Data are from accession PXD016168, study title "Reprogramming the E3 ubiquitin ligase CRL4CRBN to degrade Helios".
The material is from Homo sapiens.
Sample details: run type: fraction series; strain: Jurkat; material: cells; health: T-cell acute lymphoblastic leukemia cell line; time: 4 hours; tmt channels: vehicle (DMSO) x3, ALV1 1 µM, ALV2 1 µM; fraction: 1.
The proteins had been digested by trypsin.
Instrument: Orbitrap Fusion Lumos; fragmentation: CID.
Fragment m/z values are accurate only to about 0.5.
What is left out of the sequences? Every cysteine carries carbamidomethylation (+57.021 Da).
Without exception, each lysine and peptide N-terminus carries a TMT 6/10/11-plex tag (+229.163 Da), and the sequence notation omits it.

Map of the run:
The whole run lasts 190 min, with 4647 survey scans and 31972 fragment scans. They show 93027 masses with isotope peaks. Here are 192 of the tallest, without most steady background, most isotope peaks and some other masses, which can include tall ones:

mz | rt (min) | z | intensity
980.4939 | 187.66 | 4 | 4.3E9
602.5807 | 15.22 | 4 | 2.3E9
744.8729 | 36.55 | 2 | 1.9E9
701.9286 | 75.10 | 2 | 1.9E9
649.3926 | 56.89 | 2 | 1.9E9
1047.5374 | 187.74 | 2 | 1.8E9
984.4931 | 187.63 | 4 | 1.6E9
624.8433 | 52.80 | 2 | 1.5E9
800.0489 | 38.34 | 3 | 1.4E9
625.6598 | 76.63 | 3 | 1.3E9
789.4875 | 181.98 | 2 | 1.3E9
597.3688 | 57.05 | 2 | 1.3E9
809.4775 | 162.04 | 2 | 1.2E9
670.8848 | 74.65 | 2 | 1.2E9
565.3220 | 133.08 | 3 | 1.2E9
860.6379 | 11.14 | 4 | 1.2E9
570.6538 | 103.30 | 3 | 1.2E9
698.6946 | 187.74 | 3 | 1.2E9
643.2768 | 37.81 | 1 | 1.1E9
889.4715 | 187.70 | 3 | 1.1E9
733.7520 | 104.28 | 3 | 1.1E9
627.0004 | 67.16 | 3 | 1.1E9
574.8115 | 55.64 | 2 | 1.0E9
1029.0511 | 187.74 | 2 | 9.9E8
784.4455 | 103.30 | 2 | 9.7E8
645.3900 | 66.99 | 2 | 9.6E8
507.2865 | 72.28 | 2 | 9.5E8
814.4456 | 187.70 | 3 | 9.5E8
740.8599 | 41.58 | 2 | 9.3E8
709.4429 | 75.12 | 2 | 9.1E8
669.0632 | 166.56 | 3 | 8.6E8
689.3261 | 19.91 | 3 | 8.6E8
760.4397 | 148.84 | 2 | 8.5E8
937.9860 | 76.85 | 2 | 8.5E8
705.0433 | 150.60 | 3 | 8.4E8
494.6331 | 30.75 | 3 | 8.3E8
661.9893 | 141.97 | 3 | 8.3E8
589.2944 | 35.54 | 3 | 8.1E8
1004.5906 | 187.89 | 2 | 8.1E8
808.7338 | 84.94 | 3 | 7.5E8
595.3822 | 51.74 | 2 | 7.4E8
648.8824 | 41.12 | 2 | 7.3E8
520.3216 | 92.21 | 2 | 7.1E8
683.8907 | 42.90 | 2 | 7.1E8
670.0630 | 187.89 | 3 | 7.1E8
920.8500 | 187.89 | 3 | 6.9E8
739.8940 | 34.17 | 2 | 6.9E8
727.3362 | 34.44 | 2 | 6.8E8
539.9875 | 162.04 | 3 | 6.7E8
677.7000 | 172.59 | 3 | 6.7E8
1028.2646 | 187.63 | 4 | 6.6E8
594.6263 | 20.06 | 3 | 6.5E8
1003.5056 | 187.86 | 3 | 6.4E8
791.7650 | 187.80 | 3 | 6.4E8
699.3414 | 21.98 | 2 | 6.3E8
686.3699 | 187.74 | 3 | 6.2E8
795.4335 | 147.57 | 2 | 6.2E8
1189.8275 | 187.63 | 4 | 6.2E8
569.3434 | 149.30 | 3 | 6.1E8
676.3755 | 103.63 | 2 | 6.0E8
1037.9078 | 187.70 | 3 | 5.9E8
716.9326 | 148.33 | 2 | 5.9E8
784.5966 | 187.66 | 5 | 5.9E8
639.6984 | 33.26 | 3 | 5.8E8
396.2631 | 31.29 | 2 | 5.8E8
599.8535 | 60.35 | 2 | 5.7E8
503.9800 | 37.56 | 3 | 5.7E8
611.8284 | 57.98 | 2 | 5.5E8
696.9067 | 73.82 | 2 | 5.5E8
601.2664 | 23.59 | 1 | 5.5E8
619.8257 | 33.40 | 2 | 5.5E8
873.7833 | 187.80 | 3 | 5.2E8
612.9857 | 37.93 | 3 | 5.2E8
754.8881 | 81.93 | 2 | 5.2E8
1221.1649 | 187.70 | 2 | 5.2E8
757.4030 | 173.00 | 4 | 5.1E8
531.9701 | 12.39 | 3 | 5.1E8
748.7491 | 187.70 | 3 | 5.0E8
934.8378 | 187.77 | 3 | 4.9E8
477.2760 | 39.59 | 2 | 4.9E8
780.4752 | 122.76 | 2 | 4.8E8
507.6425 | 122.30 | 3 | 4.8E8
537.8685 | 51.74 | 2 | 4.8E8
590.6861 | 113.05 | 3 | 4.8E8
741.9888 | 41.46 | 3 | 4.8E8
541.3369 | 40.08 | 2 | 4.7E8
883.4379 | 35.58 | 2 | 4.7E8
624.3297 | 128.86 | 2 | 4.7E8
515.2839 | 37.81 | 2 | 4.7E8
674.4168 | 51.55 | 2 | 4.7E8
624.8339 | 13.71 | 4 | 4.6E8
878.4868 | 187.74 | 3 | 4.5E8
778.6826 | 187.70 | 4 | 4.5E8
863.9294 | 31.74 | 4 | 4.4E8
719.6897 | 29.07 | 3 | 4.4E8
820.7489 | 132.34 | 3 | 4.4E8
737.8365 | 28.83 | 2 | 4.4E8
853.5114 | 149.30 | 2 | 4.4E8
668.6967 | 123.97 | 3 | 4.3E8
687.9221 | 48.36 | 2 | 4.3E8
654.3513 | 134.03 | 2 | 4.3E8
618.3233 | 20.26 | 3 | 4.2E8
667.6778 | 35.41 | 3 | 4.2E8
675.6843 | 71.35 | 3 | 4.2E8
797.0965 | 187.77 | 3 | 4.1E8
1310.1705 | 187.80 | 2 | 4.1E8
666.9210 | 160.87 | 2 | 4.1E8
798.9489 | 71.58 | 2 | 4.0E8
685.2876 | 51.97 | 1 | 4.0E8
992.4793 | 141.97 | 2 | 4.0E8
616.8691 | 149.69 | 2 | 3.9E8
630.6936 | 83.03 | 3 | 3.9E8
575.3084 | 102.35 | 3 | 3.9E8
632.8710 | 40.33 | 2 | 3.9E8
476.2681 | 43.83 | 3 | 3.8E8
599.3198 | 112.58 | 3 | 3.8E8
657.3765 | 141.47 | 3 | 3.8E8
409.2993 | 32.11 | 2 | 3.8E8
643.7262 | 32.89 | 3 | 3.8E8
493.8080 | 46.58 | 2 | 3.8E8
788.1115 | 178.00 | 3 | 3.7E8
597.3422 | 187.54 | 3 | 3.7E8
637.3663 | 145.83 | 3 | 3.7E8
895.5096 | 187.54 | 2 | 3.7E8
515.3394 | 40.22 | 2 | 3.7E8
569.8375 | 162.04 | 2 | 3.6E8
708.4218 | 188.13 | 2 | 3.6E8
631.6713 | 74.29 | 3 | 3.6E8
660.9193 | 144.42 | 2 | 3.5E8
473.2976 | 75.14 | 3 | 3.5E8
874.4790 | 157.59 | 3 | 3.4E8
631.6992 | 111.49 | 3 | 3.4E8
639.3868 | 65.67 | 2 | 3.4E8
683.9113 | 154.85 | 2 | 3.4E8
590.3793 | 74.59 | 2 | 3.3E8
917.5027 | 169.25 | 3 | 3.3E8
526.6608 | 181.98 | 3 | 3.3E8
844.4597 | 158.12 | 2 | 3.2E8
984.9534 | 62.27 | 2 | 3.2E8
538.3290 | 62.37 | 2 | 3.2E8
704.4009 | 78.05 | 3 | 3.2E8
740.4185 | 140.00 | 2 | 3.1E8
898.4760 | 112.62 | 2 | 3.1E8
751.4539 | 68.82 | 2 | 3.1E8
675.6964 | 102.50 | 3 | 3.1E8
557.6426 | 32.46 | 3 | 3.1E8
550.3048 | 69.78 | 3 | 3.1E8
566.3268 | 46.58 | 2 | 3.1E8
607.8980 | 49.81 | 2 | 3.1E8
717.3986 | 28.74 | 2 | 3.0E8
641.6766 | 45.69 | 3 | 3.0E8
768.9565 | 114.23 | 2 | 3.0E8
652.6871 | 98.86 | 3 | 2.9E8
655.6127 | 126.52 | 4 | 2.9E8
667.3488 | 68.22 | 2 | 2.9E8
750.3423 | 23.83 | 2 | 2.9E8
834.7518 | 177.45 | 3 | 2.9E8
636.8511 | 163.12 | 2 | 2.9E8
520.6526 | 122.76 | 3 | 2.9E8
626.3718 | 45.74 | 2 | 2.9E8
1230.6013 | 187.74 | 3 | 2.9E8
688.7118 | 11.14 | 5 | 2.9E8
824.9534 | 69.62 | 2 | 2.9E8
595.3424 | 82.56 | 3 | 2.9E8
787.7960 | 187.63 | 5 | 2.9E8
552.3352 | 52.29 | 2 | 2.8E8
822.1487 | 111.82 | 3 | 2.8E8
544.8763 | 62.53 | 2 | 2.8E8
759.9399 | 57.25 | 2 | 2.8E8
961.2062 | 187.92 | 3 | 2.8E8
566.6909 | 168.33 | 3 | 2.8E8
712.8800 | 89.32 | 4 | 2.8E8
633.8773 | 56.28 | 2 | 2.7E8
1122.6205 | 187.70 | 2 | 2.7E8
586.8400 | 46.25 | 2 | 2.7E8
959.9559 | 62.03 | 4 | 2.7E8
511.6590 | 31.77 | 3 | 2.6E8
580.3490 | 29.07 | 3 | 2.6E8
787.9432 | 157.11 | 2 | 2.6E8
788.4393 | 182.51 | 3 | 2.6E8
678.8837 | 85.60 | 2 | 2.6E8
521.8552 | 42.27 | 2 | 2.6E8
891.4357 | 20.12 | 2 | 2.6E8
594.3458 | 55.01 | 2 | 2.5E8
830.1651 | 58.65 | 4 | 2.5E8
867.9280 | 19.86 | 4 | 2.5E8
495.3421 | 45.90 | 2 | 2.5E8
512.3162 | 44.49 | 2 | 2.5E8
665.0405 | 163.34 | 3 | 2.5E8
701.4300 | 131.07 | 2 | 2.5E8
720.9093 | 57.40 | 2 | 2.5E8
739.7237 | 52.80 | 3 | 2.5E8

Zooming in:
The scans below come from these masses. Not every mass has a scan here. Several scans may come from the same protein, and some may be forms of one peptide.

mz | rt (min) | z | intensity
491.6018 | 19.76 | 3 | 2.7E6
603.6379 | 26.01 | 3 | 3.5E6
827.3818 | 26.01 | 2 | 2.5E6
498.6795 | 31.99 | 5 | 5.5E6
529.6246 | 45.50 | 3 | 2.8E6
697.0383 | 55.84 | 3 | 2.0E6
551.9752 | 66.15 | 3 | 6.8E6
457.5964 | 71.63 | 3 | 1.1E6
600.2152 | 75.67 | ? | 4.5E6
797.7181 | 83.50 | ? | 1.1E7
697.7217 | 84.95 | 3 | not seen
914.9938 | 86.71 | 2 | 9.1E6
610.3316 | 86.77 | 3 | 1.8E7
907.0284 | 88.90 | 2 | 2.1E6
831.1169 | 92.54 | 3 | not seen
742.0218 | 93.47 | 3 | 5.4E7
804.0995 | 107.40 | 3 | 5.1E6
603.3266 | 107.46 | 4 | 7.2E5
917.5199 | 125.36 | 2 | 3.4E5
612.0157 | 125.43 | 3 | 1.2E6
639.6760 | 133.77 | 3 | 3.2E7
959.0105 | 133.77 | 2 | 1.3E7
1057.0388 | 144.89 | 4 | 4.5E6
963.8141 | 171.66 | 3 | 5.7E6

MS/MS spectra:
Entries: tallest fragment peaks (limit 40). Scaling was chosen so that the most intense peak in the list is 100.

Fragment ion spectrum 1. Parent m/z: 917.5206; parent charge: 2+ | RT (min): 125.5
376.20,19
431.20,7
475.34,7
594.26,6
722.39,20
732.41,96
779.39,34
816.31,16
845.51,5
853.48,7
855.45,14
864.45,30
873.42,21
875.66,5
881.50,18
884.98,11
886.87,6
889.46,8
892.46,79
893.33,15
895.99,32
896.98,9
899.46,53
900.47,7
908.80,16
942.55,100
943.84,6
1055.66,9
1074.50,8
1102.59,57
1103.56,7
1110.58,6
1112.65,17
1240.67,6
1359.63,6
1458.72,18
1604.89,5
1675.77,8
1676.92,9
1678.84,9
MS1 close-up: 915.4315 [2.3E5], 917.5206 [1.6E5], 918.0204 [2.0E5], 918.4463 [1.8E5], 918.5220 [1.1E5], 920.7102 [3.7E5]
Peak assignments: 376.20 y1; 475.34 y2; 732.41 y4; 845.51 y5; 942.55 y6; 1055.66 y7; 1112.65 y8; 1240.67 y9; 431.20 b2; 594.26 b3; 722.39 b4; 779.39 b5; 892.46 b6; 1102.59 b8; 1359.63 b10; 1458.72 b11; 864.45 a6; 1074.50 a8; 908.80 p-H2O++; 893.33 b6 13C; 1103.56 b8 13C
Possible sequences: {"SNYQGLPLPCVK": 0.99}

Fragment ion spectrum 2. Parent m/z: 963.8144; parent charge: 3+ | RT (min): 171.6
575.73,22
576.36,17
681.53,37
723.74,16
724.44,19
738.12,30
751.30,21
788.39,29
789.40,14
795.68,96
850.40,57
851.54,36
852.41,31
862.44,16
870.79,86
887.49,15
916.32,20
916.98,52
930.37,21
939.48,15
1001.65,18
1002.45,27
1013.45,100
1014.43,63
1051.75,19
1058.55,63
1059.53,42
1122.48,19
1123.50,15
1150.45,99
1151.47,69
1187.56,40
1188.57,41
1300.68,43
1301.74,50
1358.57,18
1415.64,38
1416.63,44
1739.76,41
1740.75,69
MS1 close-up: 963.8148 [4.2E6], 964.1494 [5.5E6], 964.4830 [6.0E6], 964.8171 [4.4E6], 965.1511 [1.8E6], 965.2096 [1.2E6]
Peak assignments: 788.39 y6; 887.49 y7; 1001.65 y8; 1058.55 y9; 1187.56 y10; 1300.68 y11; 1415.64 y12; 1739.76 y15; 870.79 y15++; 939.48 y16++; 751.30 b4; 850.40 b5; 1013.45 b6; 1150.45 b7; 575.73 b7++; 681.53 b9++; 738.12 b10++; 795.68 b11++; 916.32 b13++; 1002.45 b15++; 1051.75 b16++; 1301.74 b20++; 1358.57 b21++; 930.37 y16-NH3++ or y16-H2O++; 1122.48 a7 or b17-H2O++; 789.40 y6 13C; 851.54 b5 13C; 1014.43 b6 13C; 1059.53 y9 13C; 1151.47 b7 13C
Possible sequences: {"CETMVYHPNIDLEGNVCLNILR": 0.99}

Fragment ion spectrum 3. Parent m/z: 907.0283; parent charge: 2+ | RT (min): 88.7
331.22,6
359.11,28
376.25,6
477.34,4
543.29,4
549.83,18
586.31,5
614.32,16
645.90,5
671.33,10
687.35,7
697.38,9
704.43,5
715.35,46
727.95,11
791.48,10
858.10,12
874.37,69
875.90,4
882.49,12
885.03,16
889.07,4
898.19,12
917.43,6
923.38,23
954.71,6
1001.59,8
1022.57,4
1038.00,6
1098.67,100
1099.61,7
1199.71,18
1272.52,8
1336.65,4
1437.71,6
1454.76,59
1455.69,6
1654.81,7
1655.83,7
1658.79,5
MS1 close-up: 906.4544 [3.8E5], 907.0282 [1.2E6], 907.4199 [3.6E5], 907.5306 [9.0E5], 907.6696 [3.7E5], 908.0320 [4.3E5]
Peak assignments: 376.25 y1; 477.34 y2; 704.43 y4; 791.48 y5; 1001.59 y7; 1098.67 y8; 549.83 y8++; 1199.71 y9; 1454.76 y12; 727.95 y12++; 359.11 b1; 543.29 b3; 614.32 b4; 715.35 b5; 1022.57 b8; 1336.65 b11; 1437.71 b12; 697.38 b5-H2O; 331.22 a1; 586.31 a4; 898.19 p-H2O++; 1099.61 y8 13C; 1455.69 y12 13C
Possible sequences: {"EPSATPPISNLTK": 0.99}

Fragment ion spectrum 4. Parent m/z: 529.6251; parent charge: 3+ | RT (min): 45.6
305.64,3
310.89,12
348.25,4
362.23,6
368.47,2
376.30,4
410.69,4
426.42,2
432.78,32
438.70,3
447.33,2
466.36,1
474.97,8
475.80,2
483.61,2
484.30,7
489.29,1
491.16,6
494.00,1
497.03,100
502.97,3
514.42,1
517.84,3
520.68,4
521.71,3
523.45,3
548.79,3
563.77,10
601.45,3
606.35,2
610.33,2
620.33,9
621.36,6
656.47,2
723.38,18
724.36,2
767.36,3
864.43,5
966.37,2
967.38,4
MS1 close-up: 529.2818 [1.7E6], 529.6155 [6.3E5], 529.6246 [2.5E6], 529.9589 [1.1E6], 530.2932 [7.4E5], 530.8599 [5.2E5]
Peak assignments: 376.30 y1; 491.16 y2; 620.33 y3; 310.89 y3++; 767.36 y4; 864.43 y5; 432.78 y5++; 610.33 b3; 305.64 b3++; 723.38 b4; 362.23 b4++; 410.69 b5++; 967.38 b6; 484.30 b6++; 548.79 b7++; 724.36 b4 13C
Possible sequences: {"HENIPFEDK": 0.99}

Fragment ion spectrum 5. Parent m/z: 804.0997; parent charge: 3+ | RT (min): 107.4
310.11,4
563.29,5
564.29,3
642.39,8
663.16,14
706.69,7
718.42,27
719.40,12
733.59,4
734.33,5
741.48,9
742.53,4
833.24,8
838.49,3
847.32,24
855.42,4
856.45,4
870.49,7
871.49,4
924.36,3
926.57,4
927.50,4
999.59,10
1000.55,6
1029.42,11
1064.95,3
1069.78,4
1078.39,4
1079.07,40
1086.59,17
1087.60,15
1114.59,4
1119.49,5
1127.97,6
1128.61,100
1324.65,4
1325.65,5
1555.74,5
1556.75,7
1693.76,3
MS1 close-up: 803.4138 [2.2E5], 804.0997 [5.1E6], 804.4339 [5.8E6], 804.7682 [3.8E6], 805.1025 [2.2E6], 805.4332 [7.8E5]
Peak assignments: 718.42 y7; 855.42 y8; 926.57 y9; 1324.65 y13; 663.16 y13++; 642.39 b4; 741.48 b5; 870.49 b6; 999.59 b7; 1086.59 b8; 1555.74 b13; 847.32 b14++; 1029.42 b18++; 1079.07 b19++; 1128.61 b20++; 1069.78 b19-H2O++; 719.40 y7 13C; 742.53 b5 13C; 871.49 b6 13C; 1000.55 b7 13C
Possible sequences: {"LVAEVEESPETAAHPGPIVVH": 0.99}

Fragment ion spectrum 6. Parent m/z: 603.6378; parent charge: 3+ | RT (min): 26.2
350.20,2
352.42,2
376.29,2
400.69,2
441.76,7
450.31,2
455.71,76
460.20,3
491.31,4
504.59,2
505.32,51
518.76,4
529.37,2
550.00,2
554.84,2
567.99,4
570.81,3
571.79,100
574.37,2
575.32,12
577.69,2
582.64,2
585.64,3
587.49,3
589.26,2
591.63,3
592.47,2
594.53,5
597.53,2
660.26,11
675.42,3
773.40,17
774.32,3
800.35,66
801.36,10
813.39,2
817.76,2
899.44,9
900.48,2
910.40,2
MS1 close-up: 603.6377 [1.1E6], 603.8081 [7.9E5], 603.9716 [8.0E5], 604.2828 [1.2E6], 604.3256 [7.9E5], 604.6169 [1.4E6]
Peak assignments: 574.37 y5; 800.35 y7; 400.69 y7++; 899.44 y8; 518.76 y9++; 575.32 y10++; 675.42 y12++; 460.20 b2; 660.26 b4; 773.40 b5; 910.40 b6; 455.71 b6++; 505.32 b7++; 774.32 b5 13C; 801.36 y7 13C; 900.48 y8 13C
Possible sequences: {"DDAEIHVPEEQAAR": 0.99}

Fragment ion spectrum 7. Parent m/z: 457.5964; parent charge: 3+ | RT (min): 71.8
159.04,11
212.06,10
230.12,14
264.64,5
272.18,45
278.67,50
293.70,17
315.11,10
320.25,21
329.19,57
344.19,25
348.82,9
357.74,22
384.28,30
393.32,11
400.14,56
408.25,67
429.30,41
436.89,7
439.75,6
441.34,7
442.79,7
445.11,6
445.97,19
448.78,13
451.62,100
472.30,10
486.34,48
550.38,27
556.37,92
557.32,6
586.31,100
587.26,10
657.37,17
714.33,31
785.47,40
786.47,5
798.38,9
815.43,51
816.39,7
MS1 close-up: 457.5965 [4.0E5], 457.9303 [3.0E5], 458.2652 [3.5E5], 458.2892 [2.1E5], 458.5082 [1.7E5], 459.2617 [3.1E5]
Peak assignments: 272.18 y2; 400.14 y3; 586.31 y4; 293.70 y4++; 714.33 y5; 357.74 y5++; 815.43 y6; 408.25 y6++; 344.19 b1; 556.37 b3; 657.37 b4; 329.19 b4++; 785.47 b5; 393.32 b5++; 486.34 b6++; 550.38 b7++; 798.38 y6-NH3; 448.78 y7-H2O++; 320.25 b4-H2O++; 384.28 b5-H2O++; 429.30 a2; 451.62 p-H2O+++; 159.04 immonium W; 557.32 b3 13C; 587.26 y4 13C; 786.47 b5 13C; 816.39 y6 13C
Possible sequences: {"NIVTQWQPR": 0.99}

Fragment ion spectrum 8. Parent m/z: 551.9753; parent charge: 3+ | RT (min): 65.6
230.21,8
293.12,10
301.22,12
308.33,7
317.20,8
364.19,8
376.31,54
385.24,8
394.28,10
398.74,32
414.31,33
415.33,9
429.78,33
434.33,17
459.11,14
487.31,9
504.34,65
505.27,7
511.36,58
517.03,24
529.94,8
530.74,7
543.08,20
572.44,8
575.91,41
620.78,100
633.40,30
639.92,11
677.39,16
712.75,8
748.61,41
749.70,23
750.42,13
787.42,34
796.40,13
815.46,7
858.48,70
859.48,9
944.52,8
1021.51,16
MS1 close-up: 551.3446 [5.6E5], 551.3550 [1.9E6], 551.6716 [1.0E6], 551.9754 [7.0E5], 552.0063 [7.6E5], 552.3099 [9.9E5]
Peak assignments: 376.31 y1; 504.34 y2; 633.40 y3; 317.20 y3++; 796.40 y4; 398.74 y4++; 434.33 y5++; 787.42 b5; 394.28 b5++; 858.48 b6; 429.78 b6++; 1021.51 b7; 511.36 b7++; 575.91 b8++; 639.92 b9++; 487.31 y2-NH3; 308.33 y3-H2O++; 385.24 b5-H2O++; 505.27 y2 13C; 859.48 b6 13C
Possible sequences: {"LDETVAYEQK": 0.99}

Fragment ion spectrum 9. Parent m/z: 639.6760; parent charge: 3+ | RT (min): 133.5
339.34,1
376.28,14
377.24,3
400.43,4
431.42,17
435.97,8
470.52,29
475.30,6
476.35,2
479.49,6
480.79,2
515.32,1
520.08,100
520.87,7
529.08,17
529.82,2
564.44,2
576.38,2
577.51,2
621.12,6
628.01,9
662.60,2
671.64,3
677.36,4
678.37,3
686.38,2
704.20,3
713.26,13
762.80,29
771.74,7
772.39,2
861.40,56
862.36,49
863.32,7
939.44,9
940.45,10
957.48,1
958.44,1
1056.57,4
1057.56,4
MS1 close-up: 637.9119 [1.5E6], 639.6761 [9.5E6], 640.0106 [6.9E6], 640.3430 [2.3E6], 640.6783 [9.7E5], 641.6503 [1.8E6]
Peak assignments: 677.36 y7; 861.40 y9; 431.42 y9++; 686.38 b4; 1056.57 b8; 529.08 b8++; 621.12 b10++; 713.26 b12++; 475.30 y5-H2O; 939.44 b7-H2O; 520.08 b8-H2O++; 476.35 y5-H2O 13C
Possible sequences: {"DLDLLASVPSPSSSGSR": 0.90}

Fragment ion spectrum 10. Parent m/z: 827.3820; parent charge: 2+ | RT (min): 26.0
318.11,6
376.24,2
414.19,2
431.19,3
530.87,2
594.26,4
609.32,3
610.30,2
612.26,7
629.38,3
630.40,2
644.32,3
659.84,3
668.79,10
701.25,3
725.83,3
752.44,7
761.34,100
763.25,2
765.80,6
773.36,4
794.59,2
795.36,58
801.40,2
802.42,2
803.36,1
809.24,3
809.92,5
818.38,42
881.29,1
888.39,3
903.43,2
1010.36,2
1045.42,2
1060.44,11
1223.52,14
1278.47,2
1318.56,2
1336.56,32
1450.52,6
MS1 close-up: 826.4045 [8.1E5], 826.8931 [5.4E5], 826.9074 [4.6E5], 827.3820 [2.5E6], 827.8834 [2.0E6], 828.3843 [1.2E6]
Peak assignments: 318.11 y3; 431.19 y4; 594.26 y5; 881.29 y8; 1010.36 y9; 644.32 b4; 773.36 b5; 888.39 b6; 1060.44 b8; 1223.52 b9; 1336.56 b10; 1450.52 b11; 414.19 y4-NH3; 1318.56 b10-H2O; 818.38 p-H2O++
Possible sequences: {"AQSQEDGDYINAN": 0.99}

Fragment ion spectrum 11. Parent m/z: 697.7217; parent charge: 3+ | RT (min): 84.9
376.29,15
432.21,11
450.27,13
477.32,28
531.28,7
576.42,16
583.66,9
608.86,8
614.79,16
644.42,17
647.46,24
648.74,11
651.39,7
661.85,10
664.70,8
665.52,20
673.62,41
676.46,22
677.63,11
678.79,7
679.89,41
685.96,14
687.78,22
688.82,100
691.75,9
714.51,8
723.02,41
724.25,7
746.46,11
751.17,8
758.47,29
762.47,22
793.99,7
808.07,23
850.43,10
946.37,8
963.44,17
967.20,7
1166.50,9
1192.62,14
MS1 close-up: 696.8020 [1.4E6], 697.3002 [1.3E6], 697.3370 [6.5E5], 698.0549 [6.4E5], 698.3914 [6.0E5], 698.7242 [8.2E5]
Peak assignments: 376.29 y1; 477.32 y2; 576.42 y3; 647.46 y4; 762.47 y5; 450.27 y6++; 850.43 b6; 963.44 b7; 1192.62 b9; 665.52 b10++; 723.02 b11++; 758.47 b12++; 808.07 b13++; 691.75 p-H2O+++
Possible sequences: {"VSTIGYLNDHDAVTK": 0.99}

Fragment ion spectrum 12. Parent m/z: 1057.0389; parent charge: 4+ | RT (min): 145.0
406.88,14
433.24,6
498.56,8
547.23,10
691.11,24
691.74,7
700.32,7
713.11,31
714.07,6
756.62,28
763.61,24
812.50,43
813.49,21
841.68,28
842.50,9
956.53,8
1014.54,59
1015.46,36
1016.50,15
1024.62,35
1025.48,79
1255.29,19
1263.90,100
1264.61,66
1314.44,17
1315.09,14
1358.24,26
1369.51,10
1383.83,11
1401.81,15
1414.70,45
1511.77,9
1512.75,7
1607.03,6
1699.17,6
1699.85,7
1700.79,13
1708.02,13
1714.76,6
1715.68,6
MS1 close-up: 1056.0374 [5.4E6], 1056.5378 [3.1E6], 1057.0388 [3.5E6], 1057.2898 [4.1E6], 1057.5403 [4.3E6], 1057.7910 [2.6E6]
Peak assignments: 812.50 y5; 406.88 y5++; 956.53 y7; 713.11 y12++; 763.61 y13++; 1263.90 y22++; 1314.44 y23++; 1414.70 y25++; 547.23 b3; 1014.54 b8; 1511.77 b13; 756.62 b13++; 1699.85 b15; 813.49 y5 13C; 1015.46 b8 13C; 1512.75 b13 13C
Possible sequences: {"TDTPPSSVPTSVISTPSTEEIQSETPGDAQGSPPELK": 0.90}

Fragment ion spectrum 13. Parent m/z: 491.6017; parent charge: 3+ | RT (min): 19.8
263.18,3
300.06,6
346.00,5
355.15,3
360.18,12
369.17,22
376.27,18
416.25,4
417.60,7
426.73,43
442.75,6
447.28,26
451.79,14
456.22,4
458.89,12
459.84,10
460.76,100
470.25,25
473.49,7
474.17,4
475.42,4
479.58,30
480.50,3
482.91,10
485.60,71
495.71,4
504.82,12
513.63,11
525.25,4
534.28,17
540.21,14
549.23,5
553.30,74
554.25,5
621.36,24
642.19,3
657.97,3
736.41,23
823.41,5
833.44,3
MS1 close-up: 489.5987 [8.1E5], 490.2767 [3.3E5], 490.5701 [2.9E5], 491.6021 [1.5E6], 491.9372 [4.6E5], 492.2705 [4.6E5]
Peak assignments: 376.27 y1; 447.28 y2; 534.28 y3; 621.36 y4; 736.41 y5; 823.41 y6; 460.76 y7++; 416.25 b1; 553.30 b2; 426.73 b5++; 470.25 b6++; 513.63 b7++; 549.23 b8++; 451.79 y7-H2O++; 504.82 b7-H2O++; 540.21 b8-H2O++; 525.25 a2; 369.17 b4++ or y5++; 485.60 p-H2O+++; 554.25 b2 13C
Possible sequences: {"WHPSDSSAK": 0.99}

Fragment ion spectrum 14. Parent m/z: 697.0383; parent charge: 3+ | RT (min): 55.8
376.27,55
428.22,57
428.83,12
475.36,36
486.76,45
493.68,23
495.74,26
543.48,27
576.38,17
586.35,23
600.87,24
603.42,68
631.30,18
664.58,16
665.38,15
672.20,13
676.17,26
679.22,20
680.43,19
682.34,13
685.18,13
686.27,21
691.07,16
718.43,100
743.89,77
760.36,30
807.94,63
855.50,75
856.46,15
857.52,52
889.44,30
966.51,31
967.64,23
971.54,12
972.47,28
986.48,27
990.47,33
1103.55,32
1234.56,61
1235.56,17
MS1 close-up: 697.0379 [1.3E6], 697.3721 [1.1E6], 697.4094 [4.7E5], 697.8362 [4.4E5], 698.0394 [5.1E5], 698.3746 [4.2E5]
Peak assignments: 376.27 y1; 475.36 y2; 603.42 y3; 718.43 y4; 855.50 y5; 428.22 y5++; 986.48 y6; 493.68 y6++; 600.87 y8++; 631.30 b5; 760.36 b6; 889.44 b7; 990.47 b8; 495.74 b8++; 1103.55 b9; 1234.56 b10; 686.27 b11++; 743.89 b12++; 807.94 b13++; 857.52 b14++; 586.35 y3-NH3; 972.47 b8-H2O; 486.76 b8-H2O++; 543.48 b9-H2O++; 691.07 p-H2O+++; 856.46 y5 13C; 1235.56 b10 13C
Possible sequences: {"ATTGAEETLMHDQVK": 0.99}

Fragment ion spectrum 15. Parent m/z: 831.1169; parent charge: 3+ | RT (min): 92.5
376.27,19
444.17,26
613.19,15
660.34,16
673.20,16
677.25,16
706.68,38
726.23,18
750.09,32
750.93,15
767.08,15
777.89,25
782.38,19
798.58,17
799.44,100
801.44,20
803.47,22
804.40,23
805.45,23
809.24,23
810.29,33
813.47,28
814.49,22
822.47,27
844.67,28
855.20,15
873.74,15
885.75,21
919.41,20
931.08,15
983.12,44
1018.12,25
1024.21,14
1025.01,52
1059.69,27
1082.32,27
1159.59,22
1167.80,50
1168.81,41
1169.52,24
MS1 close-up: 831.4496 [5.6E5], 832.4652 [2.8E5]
Peak assignments: nothing assigned
Possible sequences: no confident match

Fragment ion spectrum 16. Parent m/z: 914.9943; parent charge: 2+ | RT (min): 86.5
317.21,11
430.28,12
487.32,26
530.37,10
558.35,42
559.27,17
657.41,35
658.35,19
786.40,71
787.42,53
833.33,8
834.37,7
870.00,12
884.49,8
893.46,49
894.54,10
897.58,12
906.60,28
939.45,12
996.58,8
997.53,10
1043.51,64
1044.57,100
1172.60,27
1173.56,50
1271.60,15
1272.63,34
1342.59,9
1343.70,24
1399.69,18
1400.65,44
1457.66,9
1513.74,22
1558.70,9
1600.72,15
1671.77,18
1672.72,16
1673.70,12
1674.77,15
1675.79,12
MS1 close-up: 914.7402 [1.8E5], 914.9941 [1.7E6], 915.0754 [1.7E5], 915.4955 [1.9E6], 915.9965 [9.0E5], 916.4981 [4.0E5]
Peak assignments: 833.33 y7; 1043.51 y9; 1172.60 y10; 1271.60 y11; 1342.59 y12; 1399.69 y13; 317.21 b1; 430.28 b2; 558.35 b4; 657.41 b5; 786.40 b6; 996.58 b8; 530.37 a4; 487.32 b3 or y4; 559.27 b4 13C; 658.35 b5 13C
Possible sequences: {"SLGAVEPICSVNTPR": 0.99}

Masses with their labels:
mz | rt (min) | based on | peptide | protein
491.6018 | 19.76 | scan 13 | WHPSDSSAK | TFIP11
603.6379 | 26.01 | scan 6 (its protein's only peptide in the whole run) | DDAEIHVPEEQAAR | DENND4C (rests on one peptide)
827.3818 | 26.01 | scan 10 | AQSQEDGDYINAN | PTPN7
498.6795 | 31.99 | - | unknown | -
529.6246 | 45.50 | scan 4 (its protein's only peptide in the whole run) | HENIPFEDK | CASD1 (rests on one peptide)
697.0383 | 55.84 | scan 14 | ATTGAEETLMHDQVK | BIRC6
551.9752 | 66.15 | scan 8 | LDETVAYEQK | ARHGAP25
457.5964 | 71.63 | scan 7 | NIVTQWQPR | TFIP11
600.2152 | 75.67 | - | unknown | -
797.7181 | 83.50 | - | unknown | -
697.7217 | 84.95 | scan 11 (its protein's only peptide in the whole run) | VSTIGYLNDHDAVTK | SOX5 (rests on one peptide)
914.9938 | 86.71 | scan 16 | SLGAVEPICSVNTPR | PTPN7
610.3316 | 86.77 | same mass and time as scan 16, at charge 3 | SLGAVEPICSVNTPR | PTPN7
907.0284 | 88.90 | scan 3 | EPSATPPISNLTK | CLIP1
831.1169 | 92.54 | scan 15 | unknown | -
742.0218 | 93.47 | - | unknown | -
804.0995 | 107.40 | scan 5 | LVAEVEESPETAAHPGPIVVH | PTPN7
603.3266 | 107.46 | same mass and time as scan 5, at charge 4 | LVAEVEESPETAAHPGPIVVH | PTPN7
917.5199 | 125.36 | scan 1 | SNYQGLPLPCVK | SRPK1
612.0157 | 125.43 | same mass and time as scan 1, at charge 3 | SNYQGLPLPCVK | SRPK1
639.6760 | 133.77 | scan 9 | DLDLLASVPSPSSSGSR | SMAP2
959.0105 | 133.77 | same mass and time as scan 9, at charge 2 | DLDLLASVPSPSSSGSR | SMAP2
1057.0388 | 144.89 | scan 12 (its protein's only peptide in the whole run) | TDTPPSSVPTSVISTPSTEEIQSETPGDAQGSPPELK | CHAF1B (rests on one peptide)
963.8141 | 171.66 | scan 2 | CETMVYHPNIDLEGNVCLNILR | UBE2M

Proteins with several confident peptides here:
- Scans 5, 10 and 16: 3 peptides of Tyrosine-protein phosphatase non-receptor type 7 (PTPN7, P35236). These scans cover residues 54-68, 141-153 and 270-290 of its 360 residues.
- Scans 7 and 13: 2 peptides of Tuftelin-interacting protein 11 (TFIP11, Q9UBB9). These scans cover residues 491-499 and 581-589 of its 837 residues.